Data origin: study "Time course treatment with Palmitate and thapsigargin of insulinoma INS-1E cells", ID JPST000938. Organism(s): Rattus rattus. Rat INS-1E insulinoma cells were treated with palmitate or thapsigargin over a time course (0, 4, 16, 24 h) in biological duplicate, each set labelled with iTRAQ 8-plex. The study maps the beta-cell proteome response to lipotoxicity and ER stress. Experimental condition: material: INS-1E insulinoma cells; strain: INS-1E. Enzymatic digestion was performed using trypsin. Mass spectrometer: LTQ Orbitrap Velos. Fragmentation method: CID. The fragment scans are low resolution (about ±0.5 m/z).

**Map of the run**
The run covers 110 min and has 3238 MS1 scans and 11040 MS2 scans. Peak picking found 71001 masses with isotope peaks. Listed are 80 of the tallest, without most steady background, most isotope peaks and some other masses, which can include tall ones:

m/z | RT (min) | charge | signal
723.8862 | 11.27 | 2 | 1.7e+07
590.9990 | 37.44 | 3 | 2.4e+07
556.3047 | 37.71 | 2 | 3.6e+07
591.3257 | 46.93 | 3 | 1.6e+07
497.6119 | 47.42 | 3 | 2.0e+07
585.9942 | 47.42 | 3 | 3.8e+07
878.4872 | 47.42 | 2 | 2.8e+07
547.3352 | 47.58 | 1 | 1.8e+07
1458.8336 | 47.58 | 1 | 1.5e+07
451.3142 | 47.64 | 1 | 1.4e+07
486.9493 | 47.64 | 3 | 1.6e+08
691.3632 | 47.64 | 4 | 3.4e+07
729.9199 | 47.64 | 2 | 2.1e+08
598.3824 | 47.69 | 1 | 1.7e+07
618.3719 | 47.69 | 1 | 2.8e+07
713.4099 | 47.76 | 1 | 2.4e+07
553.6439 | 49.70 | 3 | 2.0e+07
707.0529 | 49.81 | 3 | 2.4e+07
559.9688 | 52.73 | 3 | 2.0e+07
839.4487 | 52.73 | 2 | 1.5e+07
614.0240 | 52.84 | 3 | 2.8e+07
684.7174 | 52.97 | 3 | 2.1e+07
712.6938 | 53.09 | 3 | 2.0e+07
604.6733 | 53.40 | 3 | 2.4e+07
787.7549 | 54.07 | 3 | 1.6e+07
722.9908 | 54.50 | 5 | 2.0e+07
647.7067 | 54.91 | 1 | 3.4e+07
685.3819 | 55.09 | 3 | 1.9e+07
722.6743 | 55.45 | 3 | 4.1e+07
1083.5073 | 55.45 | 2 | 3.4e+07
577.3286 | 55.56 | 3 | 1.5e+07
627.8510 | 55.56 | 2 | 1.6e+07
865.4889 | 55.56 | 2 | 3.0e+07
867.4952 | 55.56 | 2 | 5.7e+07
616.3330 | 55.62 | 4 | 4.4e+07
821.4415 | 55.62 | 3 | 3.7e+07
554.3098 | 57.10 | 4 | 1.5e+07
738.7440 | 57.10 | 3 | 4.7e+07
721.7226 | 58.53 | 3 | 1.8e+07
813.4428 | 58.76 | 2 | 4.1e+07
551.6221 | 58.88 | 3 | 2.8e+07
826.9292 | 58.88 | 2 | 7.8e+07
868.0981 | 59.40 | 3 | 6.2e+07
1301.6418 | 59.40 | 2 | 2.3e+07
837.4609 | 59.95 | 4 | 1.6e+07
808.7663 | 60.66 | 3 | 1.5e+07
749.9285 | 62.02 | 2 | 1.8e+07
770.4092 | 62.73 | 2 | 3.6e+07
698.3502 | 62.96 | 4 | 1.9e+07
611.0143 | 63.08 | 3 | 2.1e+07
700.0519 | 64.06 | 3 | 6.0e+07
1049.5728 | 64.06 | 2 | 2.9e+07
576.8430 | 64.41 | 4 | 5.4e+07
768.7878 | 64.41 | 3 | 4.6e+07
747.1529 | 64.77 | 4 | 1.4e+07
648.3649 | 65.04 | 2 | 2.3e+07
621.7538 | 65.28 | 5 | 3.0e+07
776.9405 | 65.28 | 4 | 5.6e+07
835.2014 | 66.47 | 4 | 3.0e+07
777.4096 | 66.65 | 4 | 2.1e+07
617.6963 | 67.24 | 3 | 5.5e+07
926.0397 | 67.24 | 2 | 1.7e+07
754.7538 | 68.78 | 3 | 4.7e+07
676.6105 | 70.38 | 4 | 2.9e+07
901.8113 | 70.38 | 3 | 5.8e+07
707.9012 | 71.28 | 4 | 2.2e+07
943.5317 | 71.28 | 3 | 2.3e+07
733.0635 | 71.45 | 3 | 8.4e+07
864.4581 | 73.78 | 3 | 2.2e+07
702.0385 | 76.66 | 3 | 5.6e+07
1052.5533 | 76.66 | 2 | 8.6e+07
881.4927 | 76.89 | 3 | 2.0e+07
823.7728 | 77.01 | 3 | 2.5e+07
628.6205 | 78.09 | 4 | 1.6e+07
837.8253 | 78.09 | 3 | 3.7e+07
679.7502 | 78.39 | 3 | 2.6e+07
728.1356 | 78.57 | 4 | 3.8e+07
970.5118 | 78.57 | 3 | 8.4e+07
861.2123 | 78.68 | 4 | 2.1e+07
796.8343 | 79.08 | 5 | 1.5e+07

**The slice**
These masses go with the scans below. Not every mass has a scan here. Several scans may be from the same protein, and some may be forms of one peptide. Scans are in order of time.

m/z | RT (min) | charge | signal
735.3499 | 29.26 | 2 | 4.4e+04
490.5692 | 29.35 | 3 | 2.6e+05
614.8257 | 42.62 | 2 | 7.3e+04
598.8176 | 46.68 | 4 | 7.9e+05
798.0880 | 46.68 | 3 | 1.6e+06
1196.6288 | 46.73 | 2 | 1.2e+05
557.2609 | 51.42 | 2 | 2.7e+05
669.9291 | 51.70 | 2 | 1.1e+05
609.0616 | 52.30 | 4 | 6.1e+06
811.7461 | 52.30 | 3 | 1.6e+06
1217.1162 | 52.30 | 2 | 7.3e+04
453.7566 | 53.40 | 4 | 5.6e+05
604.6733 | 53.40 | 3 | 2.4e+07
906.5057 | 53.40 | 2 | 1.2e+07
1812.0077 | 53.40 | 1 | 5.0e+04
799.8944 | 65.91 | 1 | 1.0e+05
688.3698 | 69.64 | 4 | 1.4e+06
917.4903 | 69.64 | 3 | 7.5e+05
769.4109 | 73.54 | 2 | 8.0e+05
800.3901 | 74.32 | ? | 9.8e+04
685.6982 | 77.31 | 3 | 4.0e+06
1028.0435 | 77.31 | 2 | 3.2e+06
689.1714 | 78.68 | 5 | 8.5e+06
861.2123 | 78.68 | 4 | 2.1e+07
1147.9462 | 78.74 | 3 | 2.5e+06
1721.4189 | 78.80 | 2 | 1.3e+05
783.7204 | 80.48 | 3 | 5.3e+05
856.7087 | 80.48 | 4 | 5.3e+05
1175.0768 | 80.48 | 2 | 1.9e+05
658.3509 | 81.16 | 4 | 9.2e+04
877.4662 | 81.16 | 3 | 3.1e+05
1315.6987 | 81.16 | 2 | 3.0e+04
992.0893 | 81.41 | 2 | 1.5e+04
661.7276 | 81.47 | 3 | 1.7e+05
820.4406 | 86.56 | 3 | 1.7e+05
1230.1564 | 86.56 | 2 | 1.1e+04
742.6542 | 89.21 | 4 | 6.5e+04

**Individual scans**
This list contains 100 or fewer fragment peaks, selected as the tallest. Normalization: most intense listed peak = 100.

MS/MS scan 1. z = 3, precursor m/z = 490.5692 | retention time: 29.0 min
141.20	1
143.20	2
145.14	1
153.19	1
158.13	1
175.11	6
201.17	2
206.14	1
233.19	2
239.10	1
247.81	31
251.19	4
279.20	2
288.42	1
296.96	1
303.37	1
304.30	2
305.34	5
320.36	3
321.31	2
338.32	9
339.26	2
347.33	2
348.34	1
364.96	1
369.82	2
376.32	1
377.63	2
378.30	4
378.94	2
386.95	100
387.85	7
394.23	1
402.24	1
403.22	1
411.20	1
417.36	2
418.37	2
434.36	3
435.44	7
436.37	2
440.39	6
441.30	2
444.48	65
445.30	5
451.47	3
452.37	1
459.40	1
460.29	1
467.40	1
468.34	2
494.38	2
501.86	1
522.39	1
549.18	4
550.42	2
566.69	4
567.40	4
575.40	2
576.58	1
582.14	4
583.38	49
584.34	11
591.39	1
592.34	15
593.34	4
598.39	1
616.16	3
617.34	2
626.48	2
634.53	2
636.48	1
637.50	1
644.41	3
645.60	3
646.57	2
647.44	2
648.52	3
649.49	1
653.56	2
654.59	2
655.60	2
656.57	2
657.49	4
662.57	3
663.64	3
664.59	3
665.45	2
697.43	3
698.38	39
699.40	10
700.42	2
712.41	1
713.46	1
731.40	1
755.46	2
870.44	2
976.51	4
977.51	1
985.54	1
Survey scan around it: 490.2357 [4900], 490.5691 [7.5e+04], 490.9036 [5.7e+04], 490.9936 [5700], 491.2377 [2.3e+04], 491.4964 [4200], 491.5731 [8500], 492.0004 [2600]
Candidates:
1. [iTRAQ8plex]-YDDYDRYR, 99%
Source protein: Serine and arginine rich splicing factor 10 (Srsf10, A0A8I6A795, Rattus norvegicus)
Peak assignments:
y1 175.11
y3 2+ 247.81
y4 2+ 305.34
y2 338.32
y5 2+ 386.95
a1 440.39
y6 2+ 444.48
b1 468.34
y3 494.38
b2 583.38
b2 isotope 584.34
y4-NH3 592.34
y4-NH3 isotope 593.34
b7 2+ 648.52
b3 698.38
b3 isotope 699.40
b5 976.51
b5 isotope 977.51

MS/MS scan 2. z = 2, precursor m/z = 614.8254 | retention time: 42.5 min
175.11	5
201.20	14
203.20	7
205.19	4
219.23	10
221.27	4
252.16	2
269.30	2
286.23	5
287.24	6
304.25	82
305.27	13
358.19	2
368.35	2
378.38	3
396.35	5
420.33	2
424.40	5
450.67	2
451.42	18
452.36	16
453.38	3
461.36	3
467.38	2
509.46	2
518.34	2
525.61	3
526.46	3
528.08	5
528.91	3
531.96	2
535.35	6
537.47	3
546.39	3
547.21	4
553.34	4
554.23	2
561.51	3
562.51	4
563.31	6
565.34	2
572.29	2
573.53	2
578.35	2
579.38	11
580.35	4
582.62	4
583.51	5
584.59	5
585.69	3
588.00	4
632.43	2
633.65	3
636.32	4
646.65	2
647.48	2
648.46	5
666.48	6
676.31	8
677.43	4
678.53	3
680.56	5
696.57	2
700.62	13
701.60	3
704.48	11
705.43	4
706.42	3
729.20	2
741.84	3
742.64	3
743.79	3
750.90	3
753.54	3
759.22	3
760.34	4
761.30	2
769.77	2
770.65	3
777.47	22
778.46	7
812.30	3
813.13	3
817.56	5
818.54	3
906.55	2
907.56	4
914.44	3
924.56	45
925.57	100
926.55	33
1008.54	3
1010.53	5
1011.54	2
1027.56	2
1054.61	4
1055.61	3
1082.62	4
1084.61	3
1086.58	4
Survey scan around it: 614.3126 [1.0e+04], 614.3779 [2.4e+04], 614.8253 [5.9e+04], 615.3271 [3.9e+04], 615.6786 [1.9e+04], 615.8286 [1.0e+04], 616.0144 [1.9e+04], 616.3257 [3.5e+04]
Candidates:
1. [iTRAQ8plex]-FTISGDER, 99%
Source protein: N-acylethanolamine-hydrolyzing acid amidase (Naaa, Q5KTC7, Rattus norvegicus)
Peak assignments:
y1 175.11
y2-H2O 286.23
y2-NH3 287.24
y2 304.25
a1 424.40
b1 452.36
b1 isotope 453.38
b2-H2O 535.35
b2 553.34
y5 563.31
b3-H2O 648.46
b3 666.48
y6 676.31
y6 isotope 677.43
b4 753.54
y7 777.47
y7 isotope 778.46
b6-H2O 907.56
b6 925.57
b6 isotope 926.55
b7 1054.61
b7 isotope 1055.61

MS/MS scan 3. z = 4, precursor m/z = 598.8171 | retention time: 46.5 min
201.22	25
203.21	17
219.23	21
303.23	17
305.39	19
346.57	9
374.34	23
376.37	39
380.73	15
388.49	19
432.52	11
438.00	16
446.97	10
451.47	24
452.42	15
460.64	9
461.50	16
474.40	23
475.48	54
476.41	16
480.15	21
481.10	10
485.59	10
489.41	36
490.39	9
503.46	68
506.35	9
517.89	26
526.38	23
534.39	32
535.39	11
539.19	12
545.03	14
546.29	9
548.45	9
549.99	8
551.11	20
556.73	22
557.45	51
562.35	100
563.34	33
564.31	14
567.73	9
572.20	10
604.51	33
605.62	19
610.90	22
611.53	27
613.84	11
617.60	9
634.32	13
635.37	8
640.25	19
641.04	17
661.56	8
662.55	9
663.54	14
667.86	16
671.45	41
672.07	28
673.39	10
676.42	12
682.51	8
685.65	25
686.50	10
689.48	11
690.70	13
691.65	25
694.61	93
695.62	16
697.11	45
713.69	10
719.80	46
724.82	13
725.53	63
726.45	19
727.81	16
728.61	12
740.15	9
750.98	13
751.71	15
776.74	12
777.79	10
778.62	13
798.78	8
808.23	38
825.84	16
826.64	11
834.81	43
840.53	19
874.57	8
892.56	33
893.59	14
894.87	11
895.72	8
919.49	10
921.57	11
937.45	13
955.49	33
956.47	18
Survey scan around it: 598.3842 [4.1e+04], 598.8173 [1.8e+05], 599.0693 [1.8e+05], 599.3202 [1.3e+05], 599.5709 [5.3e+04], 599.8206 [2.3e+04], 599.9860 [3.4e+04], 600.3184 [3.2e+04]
Candidates:
1. [iTRAQ8plex]-AIDSSNLK[iTRAQ8plex]DDYSTAQR, 99%
Source protein: PCI domain-containing protein 2 (Pcid2, A0ABK0LYJ9, Rattus norvegicus)
Peak assignments:
y2 303.23
y3 374.34
b1 376.37
y4 475.48
y4 isotope 476.41
b2 489.41
b2 isotope 490.39
y5 562.35
y5 isotope 563.34
b3 604.51
y9 2+ 694.61
b8 2+ 719.80
y6 725.53
y6 isotope 726.45
y10 2+ 750.98
b5 778.62
y11 2+ 808.23
b10 2+ 834.81
y7 840.53
b6-H2O 874.57
b6 892.56
b6 isotope 893.59
y8 955.49
y8 isotope 956.47

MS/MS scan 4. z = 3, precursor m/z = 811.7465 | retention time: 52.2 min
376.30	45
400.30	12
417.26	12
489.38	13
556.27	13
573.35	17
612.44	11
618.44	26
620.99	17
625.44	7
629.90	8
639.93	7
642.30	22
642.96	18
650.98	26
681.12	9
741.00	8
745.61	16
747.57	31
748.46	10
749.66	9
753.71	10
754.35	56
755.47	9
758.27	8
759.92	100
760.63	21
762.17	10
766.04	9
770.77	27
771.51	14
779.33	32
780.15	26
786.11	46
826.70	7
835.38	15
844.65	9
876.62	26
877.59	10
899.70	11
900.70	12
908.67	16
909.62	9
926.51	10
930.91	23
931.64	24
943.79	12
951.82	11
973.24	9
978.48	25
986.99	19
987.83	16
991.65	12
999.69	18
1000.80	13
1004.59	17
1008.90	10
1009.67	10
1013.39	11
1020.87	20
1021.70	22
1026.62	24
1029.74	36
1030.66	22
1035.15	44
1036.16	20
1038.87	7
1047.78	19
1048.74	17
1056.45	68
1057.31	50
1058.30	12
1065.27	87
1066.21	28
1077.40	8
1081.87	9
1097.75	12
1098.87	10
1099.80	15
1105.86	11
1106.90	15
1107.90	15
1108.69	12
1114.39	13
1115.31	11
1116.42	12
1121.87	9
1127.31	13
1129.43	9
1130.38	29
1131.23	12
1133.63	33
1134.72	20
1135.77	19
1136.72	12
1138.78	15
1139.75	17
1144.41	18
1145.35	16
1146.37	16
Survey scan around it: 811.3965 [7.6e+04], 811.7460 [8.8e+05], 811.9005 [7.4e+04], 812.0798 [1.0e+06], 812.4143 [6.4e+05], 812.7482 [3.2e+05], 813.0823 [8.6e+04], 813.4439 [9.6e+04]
Candidates:
1. [iTRAQ8plex]-ALEEEQEAREELERQNR, 99%
Source protein: Myosin heavy chain 14 (Myh14, F1LNF0, Rattus norvegicus)
Peak assignments:
b1 376.30
y3-NH3 400.30
y3 417.26
b2 489.38
y4 573.35
b3 618.44
y10 2+ 650.98
b10 2+ 745.61
b4 747.57
b4 isotope 748.46
y12 2+ 779.33
y14 2+ 908.67
y7-H2O 926.51
y15 2+ 973.24
b6 1004.59
y16 2+ 1029.74
b16 2+ 1130.38
b7 1133.63
b7 isotope 1134.72

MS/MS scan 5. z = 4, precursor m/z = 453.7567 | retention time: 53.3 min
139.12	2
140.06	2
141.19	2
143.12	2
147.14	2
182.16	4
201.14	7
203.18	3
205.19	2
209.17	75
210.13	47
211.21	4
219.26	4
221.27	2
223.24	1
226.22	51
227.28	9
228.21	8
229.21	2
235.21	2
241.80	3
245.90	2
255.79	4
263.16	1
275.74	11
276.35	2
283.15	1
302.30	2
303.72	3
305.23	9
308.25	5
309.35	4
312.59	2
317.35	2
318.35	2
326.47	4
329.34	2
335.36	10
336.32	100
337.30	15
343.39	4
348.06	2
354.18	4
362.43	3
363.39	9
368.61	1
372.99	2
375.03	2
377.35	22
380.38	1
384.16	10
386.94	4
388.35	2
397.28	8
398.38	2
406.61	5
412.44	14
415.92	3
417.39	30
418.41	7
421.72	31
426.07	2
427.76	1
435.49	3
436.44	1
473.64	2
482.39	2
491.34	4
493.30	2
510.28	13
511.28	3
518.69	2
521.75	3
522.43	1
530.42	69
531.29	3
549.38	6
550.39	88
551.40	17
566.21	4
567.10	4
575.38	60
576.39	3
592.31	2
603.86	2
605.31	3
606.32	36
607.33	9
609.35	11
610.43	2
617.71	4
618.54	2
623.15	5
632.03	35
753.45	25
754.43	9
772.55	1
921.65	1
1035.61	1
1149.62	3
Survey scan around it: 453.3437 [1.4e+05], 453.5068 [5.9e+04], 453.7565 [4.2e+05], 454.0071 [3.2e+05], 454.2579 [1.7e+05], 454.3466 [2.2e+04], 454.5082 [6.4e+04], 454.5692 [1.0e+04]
Candidates:
1. [iTRAQ8plex]-GEDFPANNIVK[iTRAQ8plex], 99%
Source protein: Translocon-associated protein subunit alpha (Ssr1, Q7TPJ0, Rattus norvegicus)
Peak assignments:
y1 2+ 226.22
y2 2+ 275.74
b1 362.43
b4 2+ 377.35
b2 491.34
y7 2+ 530.42
y2 550.39
y2 isotope 551.40
b8 2+ 575.38
b3 606.32
b3 isotope 607.33
b9 2+ 632.03
b4 753.45
b4 isotope 754.43
b8 1149.62

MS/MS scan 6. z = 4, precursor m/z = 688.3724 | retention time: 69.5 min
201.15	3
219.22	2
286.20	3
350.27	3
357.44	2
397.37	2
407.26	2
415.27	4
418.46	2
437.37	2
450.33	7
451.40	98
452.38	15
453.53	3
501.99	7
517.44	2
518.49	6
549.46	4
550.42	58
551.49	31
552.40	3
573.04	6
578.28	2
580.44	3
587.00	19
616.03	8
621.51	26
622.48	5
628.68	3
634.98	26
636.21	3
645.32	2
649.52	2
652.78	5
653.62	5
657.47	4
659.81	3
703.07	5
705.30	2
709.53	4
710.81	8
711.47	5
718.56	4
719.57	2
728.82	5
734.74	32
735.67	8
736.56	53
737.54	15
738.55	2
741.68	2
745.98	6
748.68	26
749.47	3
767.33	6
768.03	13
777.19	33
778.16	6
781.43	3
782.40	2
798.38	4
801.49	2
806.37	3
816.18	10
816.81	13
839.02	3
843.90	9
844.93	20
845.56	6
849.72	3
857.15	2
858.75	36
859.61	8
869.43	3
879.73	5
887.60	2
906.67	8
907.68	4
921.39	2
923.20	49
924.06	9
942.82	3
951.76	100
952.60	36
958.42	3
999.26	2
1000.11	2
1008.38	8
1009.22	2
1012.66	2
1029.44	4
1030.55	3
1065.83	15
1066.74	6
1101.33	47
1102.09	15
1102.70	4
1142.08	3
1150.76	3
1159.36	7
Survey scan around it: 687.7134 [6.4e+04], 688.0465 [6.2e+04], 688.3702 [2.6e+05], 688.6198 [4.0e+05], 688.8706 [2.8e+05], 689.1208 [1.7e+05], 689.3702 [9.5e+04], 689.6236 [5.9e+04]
Candidates:
1. [iTRAQ8plex]-IRADIEVAC[Carbamidomethyl]YGYEGIDAVK[iTRAQ8plex], 99%
Source protein: Eukaryotic translation initiation factor 2 subunit 1 (Eif2s1, P68101, Rattus norvegicus)
Peak assignments:
b1 418.46
y1 451.40
y1 isotope 452.38
y2 550.42
b8 2+ 587.00
y3 621.51
y3 isotope 622.48
y4-H2O 718.56
y4 736.56
y4 isotope 737.54
b10 2+ 748.68
b11-H2O 2+ 768.03
b11 2+ 777.19
y12-H2O 2+ or y12-NH3 2+ 816.81
b12 2+ 858.75
y6 906.67
y6 isotope 907.68
b13 2+ 923.20
b14 2+ 951.76
b15 2+ 1008.38
b16 2+ 1065.83
b17 2+ 1101.33
b18 2+ 1150.76

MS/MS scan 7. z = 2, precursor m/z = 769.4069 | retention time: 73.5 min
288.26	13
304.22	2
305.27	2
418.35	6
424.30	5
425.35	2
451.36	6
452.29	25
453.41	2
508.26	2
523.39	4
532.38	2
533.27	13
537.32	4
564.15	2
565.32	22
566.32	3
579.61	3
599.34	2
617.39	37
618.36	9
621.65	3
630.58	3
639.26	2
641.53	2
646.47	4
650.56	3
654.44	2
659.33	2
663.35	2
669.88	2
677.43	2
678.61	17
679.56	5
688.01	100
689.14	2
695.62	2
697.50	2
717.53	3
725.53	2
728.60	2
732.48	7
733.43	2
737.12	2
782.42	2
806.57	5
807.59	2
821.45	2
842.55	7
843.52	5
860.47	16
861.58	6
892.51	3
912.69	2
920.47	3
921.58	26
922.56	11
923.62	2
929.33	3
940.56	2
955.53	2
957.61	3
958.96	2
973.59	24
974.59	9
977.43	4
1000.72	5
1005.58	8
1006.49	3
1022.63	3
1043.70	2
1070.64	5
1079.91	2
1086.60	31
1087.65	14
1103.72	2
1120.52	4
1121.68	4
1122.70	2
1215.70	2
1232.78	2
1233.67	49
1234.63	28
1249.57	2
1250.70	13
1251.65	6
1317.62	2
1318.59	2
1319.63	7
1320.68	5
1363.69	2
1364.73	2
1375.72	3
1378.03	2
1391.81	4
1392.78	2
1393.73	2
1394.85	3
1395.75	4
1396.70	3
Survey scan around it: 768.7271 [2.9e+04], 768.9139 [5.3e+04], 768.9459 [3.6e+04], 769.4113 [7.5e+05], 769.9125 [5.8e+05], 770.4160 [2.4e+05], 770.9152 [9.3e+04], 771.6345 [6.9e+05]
Candidates:
1. [iTRAQ8plex]-IM[Oxidation]LQNWQER, 90%
Source protein: MAP7 domain containing 3 (Map7d3, A0ABK0LEZ9, Rattus norvegicus)
Peak assignments:
b1 418.35
a2 537.32
b2 565.32
b2 isotope 566.32
a3 650.56
b3 678.61
b3 isotope 679.56
y5 732.48
y5 isotope 733.43
b4 806.57
b4 isotope 807.59
y6-H2O 842.55
y6 860.47
y6 isotope 861.58
b5 920.47
y7 973.59
y7 isotope 974.59
y8 1120.52

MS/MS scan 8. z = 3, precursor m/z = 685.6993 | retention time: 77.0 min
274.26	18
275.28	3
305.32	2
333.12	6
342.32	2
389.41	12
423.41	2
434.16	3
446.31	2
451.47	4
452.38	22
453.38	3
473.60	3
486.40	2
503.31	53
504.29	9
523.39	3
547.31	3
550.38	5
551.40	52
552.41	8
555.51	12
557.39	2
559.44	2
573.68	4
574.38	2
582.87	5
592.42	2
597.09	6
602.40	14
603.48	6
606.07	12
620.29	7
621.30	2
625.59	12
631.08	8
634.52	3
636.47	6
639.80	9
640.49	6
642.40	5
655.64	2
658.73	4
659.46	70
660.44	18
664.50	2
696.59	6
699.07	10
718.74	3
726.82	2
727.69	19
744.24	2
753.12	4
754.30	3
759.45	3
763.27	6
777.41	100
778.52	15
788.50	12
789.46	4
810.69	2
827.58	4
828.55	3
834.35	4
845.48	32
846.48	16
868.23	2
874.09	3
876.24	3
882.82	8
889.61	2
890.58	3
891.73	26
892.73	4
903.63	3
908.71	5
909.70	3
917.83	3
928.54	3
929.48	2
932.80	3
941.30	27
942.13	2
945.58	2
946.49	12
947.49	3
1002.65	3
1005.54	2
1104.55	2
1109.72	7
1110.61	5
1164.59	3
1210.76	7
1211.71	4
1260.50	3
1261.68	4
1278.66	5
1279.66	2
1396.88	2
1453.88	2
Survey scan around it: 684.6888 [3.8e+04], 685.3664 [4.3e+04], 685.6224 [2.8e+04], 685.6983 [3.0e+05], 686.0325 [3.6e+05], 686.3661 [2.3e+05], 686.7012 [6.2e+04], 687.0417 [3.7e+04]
Candidates:
1. [iTRAQ8plex]-FVLINW[Dioxidation]TGEGVNDVR, 90%
Source protein: Drebrin-like protein (Dbnl, Q9JHL4, Rattus norvegicus)
Peak assignments:
y2 274.26
y3 or b4 2+ 389.41
b1 452.38
b1 isotope 453.38
y4 503.31
y4 isotope 504.29
a2 523.39
b2 551.40
b2 isotope 552.41
b6 2+ 555.51
y10 2+ 582.87
y5 602.40
y5 isotope 603.48
b7 2+ 606.07
b8-H2O 2+ 625.59
y11-H2O 2+ 631.08
b8 2+ 634.52
a3 636.47
y11 2+ 639.80
y6-NH3 642.40
y6 659.46
y6 isotope 660.44
b3 664.50
y12 2+ 696.59
b9 2+ 699.07
b10 2+ 727.69
y13 2+ 753.12
b11 2+ 777.41
y7 788.50
y7 isotope 789.46
y8 845.48
y8 isotope 846.48
b5 or b13 2+ 891.73
y9-H2O 928.54
b14 2+ 941.30
y9 946.49
y9 isotope 947.49
b6 1109.72
b6 isotope 1110.61
y10 1164.59
b7 1210.76
b7 isotope 1211.71
y11 1278.66
y11 isotope 1279.66
b9 1396.88
b10 1453.88

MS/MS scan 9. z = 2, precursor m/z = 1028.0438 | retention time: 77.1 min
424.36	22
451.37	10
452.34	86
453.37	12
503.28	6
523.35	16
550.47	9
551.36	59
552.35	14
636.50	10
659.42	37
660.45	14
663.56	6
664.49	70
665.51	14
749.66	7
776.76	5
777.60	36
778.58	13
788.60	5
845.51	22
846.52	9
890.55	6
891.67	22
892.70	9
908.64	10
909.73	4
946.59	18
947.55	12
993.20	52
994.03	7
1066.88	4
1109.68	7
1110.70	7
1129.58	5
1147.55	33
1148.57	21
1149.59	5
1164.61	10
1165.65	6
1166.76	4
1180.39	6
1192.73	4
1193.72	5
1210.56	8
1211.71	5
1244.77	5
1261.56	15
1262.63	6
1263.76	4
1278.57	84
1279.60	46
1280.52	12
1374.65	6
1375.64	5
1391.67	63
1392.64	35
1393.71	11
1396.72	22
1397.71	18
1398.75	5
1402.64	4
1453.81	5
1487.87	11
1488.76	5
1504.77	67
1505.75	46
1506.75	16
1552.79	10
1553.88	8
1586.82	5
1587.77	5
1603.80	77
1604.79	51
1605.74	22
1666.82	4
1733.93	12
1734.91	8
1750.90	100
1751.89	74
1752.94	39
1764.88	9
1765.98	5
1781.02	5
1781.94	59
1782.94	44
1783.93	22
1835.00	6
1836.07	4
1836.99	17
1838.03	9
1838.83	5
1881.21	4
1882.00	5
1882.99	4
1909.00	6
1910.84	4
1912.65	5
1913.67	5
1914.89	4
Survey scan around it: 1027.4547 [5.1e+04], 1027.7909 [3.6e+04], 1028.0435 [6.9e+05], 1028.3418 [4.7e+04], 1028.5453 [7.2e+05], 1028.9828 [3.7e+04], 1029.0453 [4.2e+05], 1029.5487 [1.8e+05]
The same neutral mass as scan 8, at another charge and at about the same time. Shared peaks include scan 8's b9, b10, y4, y6, y8, y9, y10 and y11.
Candidates:
1. [iTRAQ8plex]-FVLINW[Dioxidation]TGEGVNDVR, 90%
Source protein: Drebrin-like protein (Dbnl, Q9JHL4, Rattus norvegicus)
Peak assignments:
a1 424.36
b1 452.34
b1 isotope 453.37
y4 503.28
a2 523.35
b2 551.36
b2 isotope 552.35
a3 636.50
y6 659.42
y6 isotope 660.45
b3 664.49
b3 isotope 665.51
a4 749.66
b4 777.60
b4 isotope 778.58
y8 845.51
y8 isotope 846.52
b5 891.67
b5 isotope 892.70
y9 946.59
y9 isotope 947.55
b6 1109.68
y10-NH3 1147.55
y10-NH3 isotope 1148.57
y10 1164.61
y10 isotope 1165.65
b7-H2O 1192.73
b7-NH3 1193.72
y11-NH3 1261.56
y11-NH3 isotope 1262.63
y11 1278.57
y11 isotope 1279.60
y12-NH3 1374.65
y12-NH3 isotope 1375.64
y12 1391.67
y12 isotope 1392.64
b9 1396.72
b9 isotope 1397.71
b10 1453.81
y13 1504.77
y13 isotope 1505.75
b11 1552.79
b11 isotope 1553.88
y14-NH3 1586.82
y14-NH3 isotope 1587.77
y14 1603.80
y14 isotope 1604.79
b12 1666.82
b13-NH3 1764.88
b13-NH3 isotope 1765.98
b13 1781.94
b13 isotope 1782.94

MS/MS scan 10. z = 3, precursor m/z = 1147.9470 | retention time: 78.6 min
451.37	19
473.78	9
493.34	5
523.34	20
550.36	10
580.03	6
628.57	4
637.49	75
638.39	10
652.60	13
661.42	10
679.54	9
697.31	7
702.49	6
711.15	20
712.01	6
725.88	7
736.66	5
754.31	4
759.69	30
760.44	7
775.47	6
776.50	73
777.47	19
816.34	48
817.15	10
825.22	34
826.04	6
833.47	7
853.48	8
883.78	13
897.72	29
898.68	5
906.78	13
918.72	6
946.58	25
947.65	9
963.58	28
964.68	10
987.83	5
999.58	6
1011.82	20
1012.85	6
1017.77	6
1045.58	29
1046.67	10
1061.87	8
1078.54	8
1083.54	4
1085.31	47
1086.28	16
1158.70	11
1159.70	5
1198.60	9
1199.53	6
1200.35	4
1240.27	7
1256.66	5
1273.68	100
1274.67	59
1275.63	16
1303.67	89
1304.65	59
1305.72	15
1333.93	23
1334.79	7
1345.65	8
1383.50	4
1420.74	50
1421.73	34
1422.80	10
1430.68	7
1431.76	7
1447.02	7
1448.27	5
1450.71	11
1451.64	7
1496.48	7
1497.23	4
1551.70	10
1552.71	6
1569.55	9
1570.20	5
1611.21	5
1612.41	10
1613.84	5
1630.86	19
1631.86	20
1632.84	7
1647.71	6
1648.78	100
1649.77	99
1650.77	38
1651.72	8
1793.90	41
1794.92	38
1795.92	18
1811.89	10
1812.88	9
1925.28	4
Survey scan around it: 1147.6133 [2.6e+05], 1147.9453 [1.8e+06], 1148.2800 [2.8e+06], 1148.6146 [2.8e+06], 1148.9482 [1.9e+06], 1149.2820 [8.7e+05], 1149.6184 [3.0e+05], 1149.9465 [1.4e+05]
Candidates:
1. [iTRAQ8plex]-RAEDGIVLDFPLYPTFPQDFHEVK[iTRAQ8plex], 99%
Source protein: Phenazine biosynthesis-like domain-containing protein (Pbld, Q68G31, Rattus norvegicus)
Peak assignments:
y1 451.37
b6 2+ 473.78
b7 2+ 523.34
y2 550.36
b8 2+ 580.03
b9 2+ 637.49
y8 2+ 652.60
b3 661.42
y3 679.54
b10 2+ 711.15
y9 2+ 725.88
b11 2+ 759.69
b4 or y10 2+ 776.50
y4 or b12 2+ 816.34
y11 2+ 825.22
b5 833.47
b13 2+ or y12-H2O 2+ 897.72
y12 2+ 906.78
y5 963.58
y5 isotope 964.68
y14 2+ 1011.82
b7 1045.58
b7 isotope 1046.67
y6 1078.54
y15 2+ 1085.31
b8 1158.70
b8 isotope 1159.70
b9-NH3 1256.66
b9 1273.68
b9 isotope 1274.67
y8 1303.67
y8 isotope 1304.65
y20 2+ 1333.93
b10 1420.74
b10 isotope 1421.73
y9 1450.71
y9 isotope 1451.64
b23 2+ 1496.48
y10 1551.70
y10 isotope 1552.71
b12-NH3 1613.84
b12 1630.86
y11 1648.78
y11 isotope 1649.77
b13 1793.90
b13 isotope 1794.92
y12 1811.89
y12 isotope 1812.88

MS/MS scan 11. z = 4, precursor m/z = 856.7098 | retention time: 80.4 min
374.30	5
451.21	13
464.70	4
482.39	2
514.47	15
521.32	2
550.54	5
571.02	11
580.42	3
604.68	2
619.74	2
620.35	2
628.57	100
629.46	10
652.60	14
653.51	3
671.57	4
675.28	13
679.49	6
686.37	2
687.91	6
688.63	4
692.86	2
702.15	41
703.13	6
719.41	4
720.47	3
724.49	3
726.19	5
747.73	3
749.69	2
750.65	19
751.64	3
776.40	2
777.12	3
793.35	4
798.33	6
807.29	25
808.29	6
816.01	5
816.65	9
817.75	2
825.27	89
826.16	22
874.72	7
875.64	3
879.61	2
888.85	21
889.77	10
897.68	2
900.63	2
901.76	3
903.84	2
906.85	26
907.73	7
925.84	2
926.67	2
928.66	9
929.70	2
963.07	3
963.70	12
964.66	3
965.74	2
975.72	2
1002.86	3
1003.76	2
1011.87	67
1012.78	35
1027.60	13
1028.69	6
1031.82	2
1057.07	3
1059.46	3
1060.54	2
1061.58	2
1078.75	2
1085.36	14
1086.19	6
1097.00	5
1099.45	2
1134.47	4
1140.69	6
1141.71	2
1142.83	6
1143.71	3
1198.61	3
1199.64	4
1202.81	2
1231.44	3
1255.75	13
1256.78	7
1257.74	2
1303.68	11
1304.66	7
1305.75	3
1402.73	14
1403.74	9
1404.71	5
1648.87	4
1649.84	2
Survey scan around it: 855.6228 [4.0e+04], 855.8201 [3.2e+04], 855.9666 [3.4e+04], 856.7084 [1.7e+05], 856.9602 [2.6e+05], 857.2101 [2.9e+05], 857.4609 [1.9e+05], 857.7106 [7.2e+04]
Compared with scan 10, this peptide measures about 18.01 Da lighter. Shared peaks include that scan's y3, y8, y8 2+, y11, y11 2+, y12 2+, y14 2+ and y15 2+. Moved by the same mass, divided by the ion's charge: scan 10's b7 to 1027.60, b7 2+ to 514.47, b8 to 1140.69, b8 2+ to 571.02, b9 to 1255.75.
Candidates:
1. [iTRAQ8plex]-RAED[Dehydrated]GIVLDFPLYPTFPQDFHEVK[iTRAQ8plex], 55%
2. [iTRAQ8plex]-RAE[Dehydrated]DGIVLDFPLYPTFPQDFHEVK[iTRAQ8plex], 35%
Source protein: Phenazine biosynthesis-like domain-containing protein (Pbld, Q68G31, Rattus norvegicus)
Peak assignments (top candidate):
y1 451.21
b7 2+ 514.47
y2 550.54
b8 2+ 571.02
b9 2+ 628.57
y8 2+ 652.60
y3 679.49
b10 2+ 702.15
b11 2+ 750.65
y10 2+ 776.40
b12 2+ 807.29
y4 816.65
y4 isotope 817.75
y11 2+ 825.27
b13 2+ 888.85
y12 2+ 906.85
b6 or b14-NH3 2+ 928.66
y13 2+ 963.07
y14 2+ 1011.87
b7 1027.60
b7 isotope 1028.69
y15 2+ 1085.36
b8 1140.69
b8 isotope 1141.71
y16 2+ 1142.83
b9 1255.75
b9 isotope 1256.78
y8 1303.68
b10 1402.73
b10 isotope 1403.74
y11 1648.87
y11 isotope 1649.84

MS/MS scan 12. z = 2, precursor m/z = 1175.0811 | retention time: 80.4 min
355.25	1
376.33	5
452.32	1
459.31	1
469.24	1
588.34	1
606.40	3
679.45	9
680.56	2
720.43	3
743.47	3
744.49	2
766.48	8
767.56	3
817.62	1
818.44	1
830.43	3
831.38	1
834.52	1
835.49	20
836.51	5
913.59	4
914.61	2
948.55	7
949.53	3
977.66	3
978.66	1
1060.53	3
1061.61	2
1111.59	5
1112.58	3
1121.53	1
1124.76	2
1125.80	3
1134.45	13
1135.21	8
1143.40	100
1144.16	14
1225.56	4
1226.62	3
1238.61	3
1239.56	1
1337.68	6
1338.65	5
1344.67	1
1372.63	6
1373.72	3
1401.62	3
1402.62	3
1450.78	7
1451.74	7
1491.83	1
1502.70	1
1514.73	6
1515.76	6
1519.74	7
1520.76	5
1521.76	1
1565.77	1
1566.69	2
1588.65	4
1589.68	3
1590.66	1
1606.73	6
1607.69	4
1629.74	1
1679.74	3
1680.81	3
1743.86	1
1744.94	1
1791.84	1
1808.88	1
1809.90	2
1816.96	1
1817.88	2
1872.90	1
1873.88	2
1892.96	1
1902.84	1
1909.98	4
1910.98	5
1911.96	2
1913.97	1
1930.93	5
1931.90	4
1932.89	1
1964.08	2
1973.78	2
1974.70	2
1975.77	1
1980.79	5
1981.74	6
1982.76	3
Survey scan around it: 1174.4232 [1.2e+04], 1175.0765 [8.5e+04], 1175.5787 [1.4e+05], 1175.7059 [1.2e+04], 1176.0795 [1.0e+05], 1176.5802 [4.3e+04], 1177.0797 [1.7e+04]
Candidates:
1. [iTRAQ8plex]-ATENDIYNFFSPLNPM[Oxidation]R, 99%
Source protein: Heterogeneous nuclear ribonucleoprotein H2 (Hnrnph2, Q6AY09, Rattus norvegicus)
Peak assignments:
b1 376.33
b2-H2O 459.31
b3-H2O 588.34
b3 606.40
b4 720.43
y6 743.47
y7 830.43
y7 isotope 831.38
b5 835.49
b5 isotope 836.51
b6 948.55
b6 isotope 949.53
b7 1111.59
b7 isotope 1112.58
b8 1225.56
b8 isotope 1226.62
y10 1238.61
y10 isotope 1239.56
b9 1372.63
b9 isotope 1373.72
y11 1401.62
y11 isotope 1402.62
y12 1514.73
y12 isotope 1515.76
b10 1519.74
b10 isotope 1520.76
b11 1606.73
b11 isotope 1607.69
b14 1930.93
b14 isotope 1931.90
y16 1973.78
y16 isotope 1974.70

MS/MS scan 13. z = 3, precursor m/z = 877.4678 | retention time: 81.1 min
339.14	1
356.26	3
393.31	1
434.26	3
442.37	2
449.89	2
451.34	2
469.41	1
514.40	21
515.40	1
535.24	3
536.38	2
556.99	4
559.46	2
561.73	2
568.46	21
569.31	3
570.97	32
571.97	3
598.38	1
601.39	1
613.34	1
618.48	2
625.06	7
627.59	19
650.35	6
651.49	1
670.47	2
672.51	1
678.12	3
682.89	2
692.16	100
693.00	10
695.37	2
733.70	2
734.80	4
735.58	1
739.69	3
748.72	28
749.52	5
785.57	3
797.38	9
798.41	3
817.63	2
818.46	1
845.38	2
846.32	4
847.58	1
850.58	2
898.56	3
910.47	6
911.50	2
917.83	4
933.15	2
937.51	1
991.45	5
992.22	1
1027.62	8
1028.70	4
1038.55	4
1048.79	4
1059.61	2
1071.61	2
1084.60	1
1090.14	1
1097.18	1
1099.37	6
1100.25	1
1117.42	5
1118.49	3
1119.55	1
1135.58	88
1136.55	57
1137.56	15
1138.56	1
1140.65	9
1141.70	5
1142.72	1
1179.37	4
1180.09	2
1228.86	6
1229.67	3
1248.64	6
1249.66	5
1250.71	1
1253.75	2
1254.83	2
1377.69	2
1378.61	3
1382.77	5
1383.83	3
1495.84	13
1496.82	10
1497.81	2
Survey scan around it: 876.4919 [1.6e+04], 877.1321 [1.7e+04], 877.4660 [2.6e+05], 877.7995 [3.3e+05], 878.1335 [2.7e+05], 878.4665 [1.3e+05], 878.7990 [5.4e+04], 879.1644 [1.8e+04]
Candidates:
1. [iTRAQ8plex]-HTEILEILEIPQLM[Oxidation]DTC[Carbamidomethyl]VR, 99%
Source protein: Conserved oligomeric Golgi complex subunit 8 (Cog8, A6IYY8, Rattus norvegicus)
Peak assignments:
y3 434.26
b5 2+ 449.89
b6 2+ 514.40
y4 535.24
y9 2+ 568.46
b7 2+ 570.97
y10 2+ 625.06
b8 2+ 627.59
y5 650.35
y5 isotope 651.49
b9-H2O 2+ 682.89
b9 2+ 692.16
b10 2+ 748.72
b4 785.57
y6 797.38
y6 isotope 798.41
b5 898.56
y7 910.47
y7 isotope 911.50
b13 2+ 917.83
b6 1027.62
b6 isotope 1028.70
y8 1038.55
b15 2+ 1048.79
b16 2+ 1099.37
y9 1135.58
y9 isotope 1136.55
b7 1140.65
b7 isotope 1141.70
b17 2+ 1179.37
b18 2+ 1228.86
y10 1248.64
y10 isotope 1249.66
y11 1377.69
y11 isotope 1378.61
b9 1382.77
b9 isotope 1383.83
b10 1495.84
b10 isotope 1496.82

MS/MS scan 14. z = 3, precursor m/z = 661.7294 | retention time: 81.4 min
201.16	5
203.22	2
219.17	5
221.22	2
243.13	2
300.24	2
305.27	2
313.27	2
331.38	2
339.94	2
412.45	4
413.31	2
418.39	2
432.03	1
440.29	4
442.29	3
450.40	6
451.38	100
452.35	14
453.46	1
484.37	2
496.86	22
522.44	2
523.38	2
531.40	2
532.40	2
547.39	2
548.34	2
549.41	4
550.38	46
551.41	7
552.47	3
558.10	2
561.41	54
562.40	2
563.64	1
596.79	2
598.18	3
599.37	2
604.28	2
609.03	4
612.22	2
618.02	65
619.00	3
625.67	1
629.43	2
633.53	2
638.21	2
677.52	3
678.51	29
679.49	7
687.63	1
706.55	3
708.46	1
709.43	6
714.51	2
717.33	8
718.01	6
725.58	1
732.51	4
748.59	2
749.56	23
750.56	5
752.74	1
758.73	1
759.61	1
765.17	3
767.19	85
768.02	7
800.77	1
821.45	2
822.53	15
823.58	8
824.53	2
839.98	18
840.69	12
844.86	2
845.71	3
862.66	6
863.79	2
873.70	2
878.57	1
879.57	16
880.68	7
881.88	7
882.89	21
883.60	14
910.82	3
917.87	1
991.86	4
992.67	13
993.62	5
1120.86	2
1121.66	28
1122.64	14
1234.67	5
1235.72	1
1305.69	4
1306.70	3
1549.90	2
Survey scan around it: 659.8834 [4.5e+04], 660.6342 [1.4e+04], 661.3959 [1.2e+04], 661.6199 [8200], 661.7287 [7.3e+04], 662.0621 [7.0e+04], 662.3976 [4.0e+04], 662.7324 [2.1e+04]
Candidates:
1. [iTRAQ8plex]-FADALGLELAQVK[iTRAQ8plex], 99%
Source protein: Protein phosphatase 1 regulatory subunit (Ppp1r3d, D3ZZ26, Rattus norvegicus)
Peak assignments:
b6 2+ 440.29
y1 451.38
b2 523.38
y2-H2O 532.40
y2 550.38
y2 isotope 551.41
b8 2+ 561.41
b9-H2O 2+ 609.03
b9 2+ 618.02
y3 678.51
y3 isotope 679.49
b4 709.43
b11 2+ 717.33
y4-NH3 732.51
y4 749.56
y4 isotope 750.56
b12 2+ 767.19
b5 822.53
b5 isotope 823.58
y5 862.66
y5 isotope 863.79
b6 879.57
b6 isotope 880.68
b7 992.67
b7 isotope 993.62
b8 1121.66
b8 isotope 1122.64
b9 1234.67
b9 isotope 1235.72
b10 1305.69
b10 isotope 1306.70

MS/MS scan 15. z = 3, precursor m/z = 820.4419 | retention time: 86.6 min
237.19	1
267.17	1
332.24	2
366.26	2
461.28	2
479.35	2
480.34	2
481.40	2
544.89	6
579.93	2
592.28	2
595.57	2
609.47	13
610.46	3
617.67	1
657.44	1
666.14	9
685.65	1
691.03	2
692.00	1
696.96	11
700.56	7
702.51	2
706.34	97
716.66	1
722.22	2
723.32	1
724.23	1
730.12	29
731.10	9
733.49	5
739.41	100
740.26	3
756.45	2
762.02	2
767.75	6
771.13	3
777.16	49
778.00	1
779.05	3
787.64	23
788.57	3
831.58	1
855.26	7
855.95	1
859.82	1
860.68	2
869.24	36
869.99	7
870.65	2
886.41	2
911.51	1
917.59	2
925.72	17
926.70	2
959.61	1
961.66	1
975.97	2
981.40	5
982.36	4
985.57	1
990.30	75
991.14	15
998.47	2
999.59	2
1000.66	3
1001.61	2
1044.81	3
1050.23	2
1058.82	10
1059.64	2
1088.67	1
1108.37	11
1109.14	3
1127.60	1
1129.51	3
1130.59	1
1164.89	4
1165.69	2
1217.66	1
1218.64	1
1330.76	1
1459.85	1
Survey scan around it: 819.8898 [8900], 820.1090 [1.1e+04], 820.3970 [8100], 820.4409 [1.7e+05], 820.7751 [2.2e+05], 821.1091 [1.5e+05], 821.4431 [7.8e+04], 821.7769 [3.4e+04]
Candidates:
1. [iTRAQ8plex]-RLQEQEELENYIEHVLL, 99%
Source protein: Neurosecretory protein VGF (Vgf, P20156, Rattus norvegicus)
Peak assignments:
b5 2+ 480.34
b6 2+ 544.89
b7 2+ 609.47
b8 2+ 666.14
b14 3+ 706.34
b9 2+ 730.12
b15 3+ 739.41
b16 3+ 777.16
b10 2+ 787.64
b11 2+ 869.24
b12 2+ 925.72
b13 2+ 990.30
y8 1000.66
y8 isotope 1001.61
b14 2+ 1058.82
b15 2+ 1108.37
y9 1129.51
y9 isotope 1130.59
b16 2+ 1164.89

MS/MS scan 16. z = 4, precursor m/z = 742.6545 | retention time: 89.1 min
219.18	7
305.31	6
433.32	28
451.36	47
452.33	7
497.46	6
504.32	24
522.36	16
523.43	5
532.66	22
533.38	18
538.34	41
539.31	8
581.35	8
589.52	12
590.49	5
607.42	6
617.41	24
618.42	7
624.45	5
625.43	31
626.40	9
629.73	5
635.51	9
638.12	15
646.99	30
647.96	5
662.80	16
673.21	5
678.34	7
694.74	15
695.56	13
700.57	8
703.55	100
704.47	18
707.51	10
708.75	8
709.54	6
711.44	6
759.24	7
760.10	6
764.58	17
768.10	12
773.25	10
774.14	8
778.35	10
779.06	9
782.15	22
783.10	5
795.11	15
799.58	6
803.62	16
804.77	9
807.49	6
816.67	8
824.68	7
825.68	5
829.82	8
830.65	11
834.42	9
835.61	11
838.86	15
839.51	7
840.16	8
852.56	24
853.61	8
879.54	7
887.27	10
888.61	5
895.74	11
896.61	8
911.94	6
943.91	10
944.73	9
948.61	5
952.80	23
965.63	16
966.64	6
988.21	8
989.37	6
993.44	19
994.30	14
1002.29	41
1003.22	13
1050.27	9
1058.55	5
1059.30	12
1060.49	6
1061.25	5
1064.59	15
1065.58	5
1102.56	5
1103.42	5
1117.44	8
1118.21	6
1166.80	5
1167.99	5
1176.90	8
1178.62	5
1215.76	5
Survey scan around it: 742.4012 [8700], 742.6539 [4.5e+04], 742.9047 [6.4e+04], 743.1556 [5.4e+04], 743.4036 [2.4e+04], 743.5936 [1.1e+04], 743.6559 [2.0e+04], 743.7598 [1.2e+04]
Candidates:
1. [iTRAQ8plex]-QALM[Oxidation]DNANNLEAALNVLLNSSK[iTRAQ8plex], 99%
Source protein: Tudor domain-containing protein 3 (Tdrd3, Q66HC1, Rattus norvegicus)
Peak assignments:
b1 433.32
y1 451.36
y1 isotope 452.33
b2 504.32
y2 538.34
y2 isotope 539.31
a3 589.52
y3-H2O 607.42
b3 617.41
b3 isotope 618.42
y3 625.43
y3 isotope 626.40
b10 2+ 703.55
b4 764.58
b11 2+ 768.10
y12 2+ 782.15
b12 2+ 803.62
b13 2+ or y13 2+ 838.86
y5 852.56
y5 isotope 853.61
b5 879.54
y14 2+ or b14 2+ 895.74
y6-NH3 948.61
y15 2+ or b15 2+ 952.80
y6 965.63
y6 isotope 966.64
y16 2+ 988.21
b6 993.44
b6 isotope 994.30
b16 2+ 1002.29
b17 2+ 1058.55
b7 1064.59
b7 isotope 1065.58
y18 2+ 1102.56
b8 1178.62
b20 2+ 1215.76

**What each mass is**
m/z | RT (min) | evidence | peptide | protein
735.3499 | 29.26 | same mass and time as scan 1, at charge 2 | [iTRAQ8plex]-YDDYDRYR | Srsf10
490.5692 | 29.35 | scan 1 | [iTRAQ8plex]-YDDYDRYR | Srsf10
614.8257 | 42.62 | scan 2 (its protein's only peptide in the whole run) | [iTRAQ8plex]-FTISGDER | Naaa (rests on one peptide)
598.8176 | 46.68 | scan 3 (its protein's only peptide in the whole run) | [iTRAQ8plex]-AIDSSNLK[iTRAQ8plex]DDYSTAQR | Pcid2 (rests on one peptide)
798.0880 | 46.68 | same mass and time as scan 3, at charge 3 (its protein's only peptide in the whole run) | [iTRAQ8plex]-AIDSSNLK[iTRAQ8plex]DDYSTAQR | Pcid2 (rests on one peptide)
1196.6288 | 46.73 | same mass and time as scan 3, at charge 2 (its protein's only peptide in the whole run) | [iTRAQ8plex]-AIDSSNLK[iTRAQ8plex]DDYSTAQR | Pcid2 (rests on one peptide)
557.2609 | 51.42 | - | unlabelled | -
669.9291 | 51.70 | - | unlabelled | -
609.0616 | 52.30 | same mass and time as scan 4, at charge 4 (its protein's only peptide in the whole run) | [iTRAQ8plex]-ALEEEQEAREELERQNR | Myh14 (rests on one peptide)
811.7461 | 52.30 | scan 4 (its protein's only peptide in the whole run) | [iTRAQ8plex]-ALEEEQEAREELERQNR | Myh14 (rests on one peptide)
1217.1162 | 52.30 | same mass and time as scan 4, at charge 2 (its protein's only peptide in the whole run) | [iTRAQ8plex]-ALEEEQEAREELERQNR | Myh14 (rests on one peptide)
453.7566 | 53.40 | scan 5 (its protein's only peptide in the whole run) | [iTRAQ8plex]-GEDFPANNIVK[iTRAQ8plex] | Ssr1 (rests on one peptide)
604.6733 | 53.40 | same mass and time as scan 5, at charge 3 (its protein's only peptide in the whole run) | [iTRAQ8plex]-GEDFPANNIVK[iTRAQ8plex] | Ssr1 (rests on one peptide)
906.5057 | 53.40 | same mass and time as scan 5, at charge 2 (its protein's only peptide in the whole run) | [iTRAQ8plex]-GEDFPANNIVK[iTRAQ8plex] | Ssr1 (rests on one peptide)
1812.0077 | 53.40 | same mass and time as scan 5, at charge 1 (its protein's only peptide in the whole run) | [iTRAQ8plex]-GEDFPANNIVK[iTRAQ8plex] | Ssr1 (rests on one peptide)
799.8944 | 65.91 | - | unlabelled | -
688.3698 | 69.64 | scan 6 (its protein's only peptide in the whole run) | [iTRAQ8plex]-IRADIEVAC[Carbamidomethyl]YGYEGIDAVK[iTRAQ8plex] | Eif2s1 (rests on one peptide)
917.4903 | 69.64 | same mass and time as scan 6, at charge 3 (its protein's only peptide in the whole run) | [iTRAQ8plex]-IRADIEVAC[Carbamidomethyl]YGYEGIDAVK[iTRAQ8plex] | Eif2s1 (rests on one peptide)
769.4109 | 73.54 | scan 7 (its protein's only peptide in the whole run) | [iTRAQ8plex]-IM[Oxidation]LQNWQER | Map7d3 (rests on one peptide)
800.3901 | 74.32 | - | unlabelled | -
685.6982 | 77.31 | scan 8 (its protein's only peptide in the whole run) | [iTRAQ8plex]-FVLINW[Dioxidation]TGEGVNDVR | Dbnl (rests on one peptide)
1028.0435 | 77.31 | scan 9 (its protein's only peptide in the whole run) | [iTRAQ8plex]-FVLINW[Dioxidation]TGEGVNDVR | Dbnl (rests on one peptide)
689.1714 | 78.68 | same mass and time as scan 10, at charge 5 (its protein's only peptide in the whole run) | [iTRAQ8plex]-RAEDGIVLDFPLYPTFPQDFHEVK[iTRAQ8plex] | Pbld (rests on one peptide)
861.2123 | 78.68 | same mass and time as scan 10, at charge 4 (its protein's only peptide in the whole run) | [iTRAQ8plex]-RAEDGIVLDFPLYPTFPQDFHEVK[iTRAQ8plex] | Pbld (rests on one peptide)
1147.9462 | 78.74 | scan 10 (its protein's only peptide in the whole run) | [iTRAQ8plex]-RAEDGIVLDFPLYPTFPQDFHEVK[iTRAQ8plex] | Pbld (rests on one peptide)
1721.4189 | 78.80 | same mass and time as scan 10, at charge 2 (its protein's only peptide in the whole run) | [iTRAQ8plex]-RAEDGIVLDFPLYPTFPQDFHEVK[iTRAQ8plex] | Pbld (rests on one peptide)
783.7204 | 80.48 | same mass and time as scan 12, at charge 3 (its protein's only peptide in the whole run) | [iTRAQ8plex]-ATENDIYNFFSPLNPM[Oxidation]R | Hnrnph2 (rests on one peptide)
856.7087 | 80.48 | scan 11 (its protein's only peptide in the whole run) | [iTRAQ8plex]-RAED[Dehydrated]GIVLDFPLYPTFPQDFHEVK[iTRAQ8plex] (site uncertain) | Pbld (rests on one peptide)
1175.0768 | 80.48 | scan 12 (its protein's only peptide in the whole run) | [iTRAQ8plex]-ATENDIYNFFSPLNPM[Oxidation]R | Hnrnph2 (rests on one peptide)
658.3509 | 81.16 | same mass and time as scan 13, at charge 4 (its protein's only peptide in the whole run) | [iTRAQ8plex]-HTEILEILEIPQLM[Oxidation]DTC[Carbamidomethyl]VR | Cog8 (rests on one peptide)
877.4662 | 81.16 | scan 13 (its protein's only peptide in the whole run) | [iTRAQ8plex]-HTEILEILEIPQLM[Oxidation]DTC[Carbamidomethyl]VR | Cog8 (rests on one peptide)
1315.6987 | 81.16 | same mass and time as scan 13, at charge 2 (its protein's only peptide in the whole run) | [iTRAQ8plex]-HTEILEILEIPQLM[Oxidation]DTC[Carbamidomethyl]VR | Cog8 (rests on one peptide)
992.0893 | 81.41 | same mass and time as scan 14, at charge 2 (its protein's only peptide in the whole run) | [iTRAQ8plex]-FADALGLELAQVK[iTRAQ8plex] | Ppp1r3d (rests on one peptide)
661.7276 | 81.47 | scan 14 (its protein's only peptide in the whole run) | [iTRAQ8plex]-FADALGLELAQVK[iTRAQ8plex] | Ppp1r3d (rests on one peptide)
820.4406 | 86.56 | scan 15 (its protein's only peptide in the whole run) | [iTRAQ8plex]-RLQEQEELENYIEHVLL | Vgf (rests on one peptide)
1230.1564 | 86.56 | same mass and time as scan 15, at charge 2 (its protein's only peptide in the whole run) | [iTRAQ8plex]-RLQEQEELENYIEHVLL | Vgf (rests on one peptide)
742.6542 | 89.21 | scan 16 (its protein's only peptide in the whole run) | [iTRAQ8plex]-QALM[Oxidation]DNANNLEAALNVLLNSSK[iTRAQ8plex] | Tdrd3 (rests on one peptide)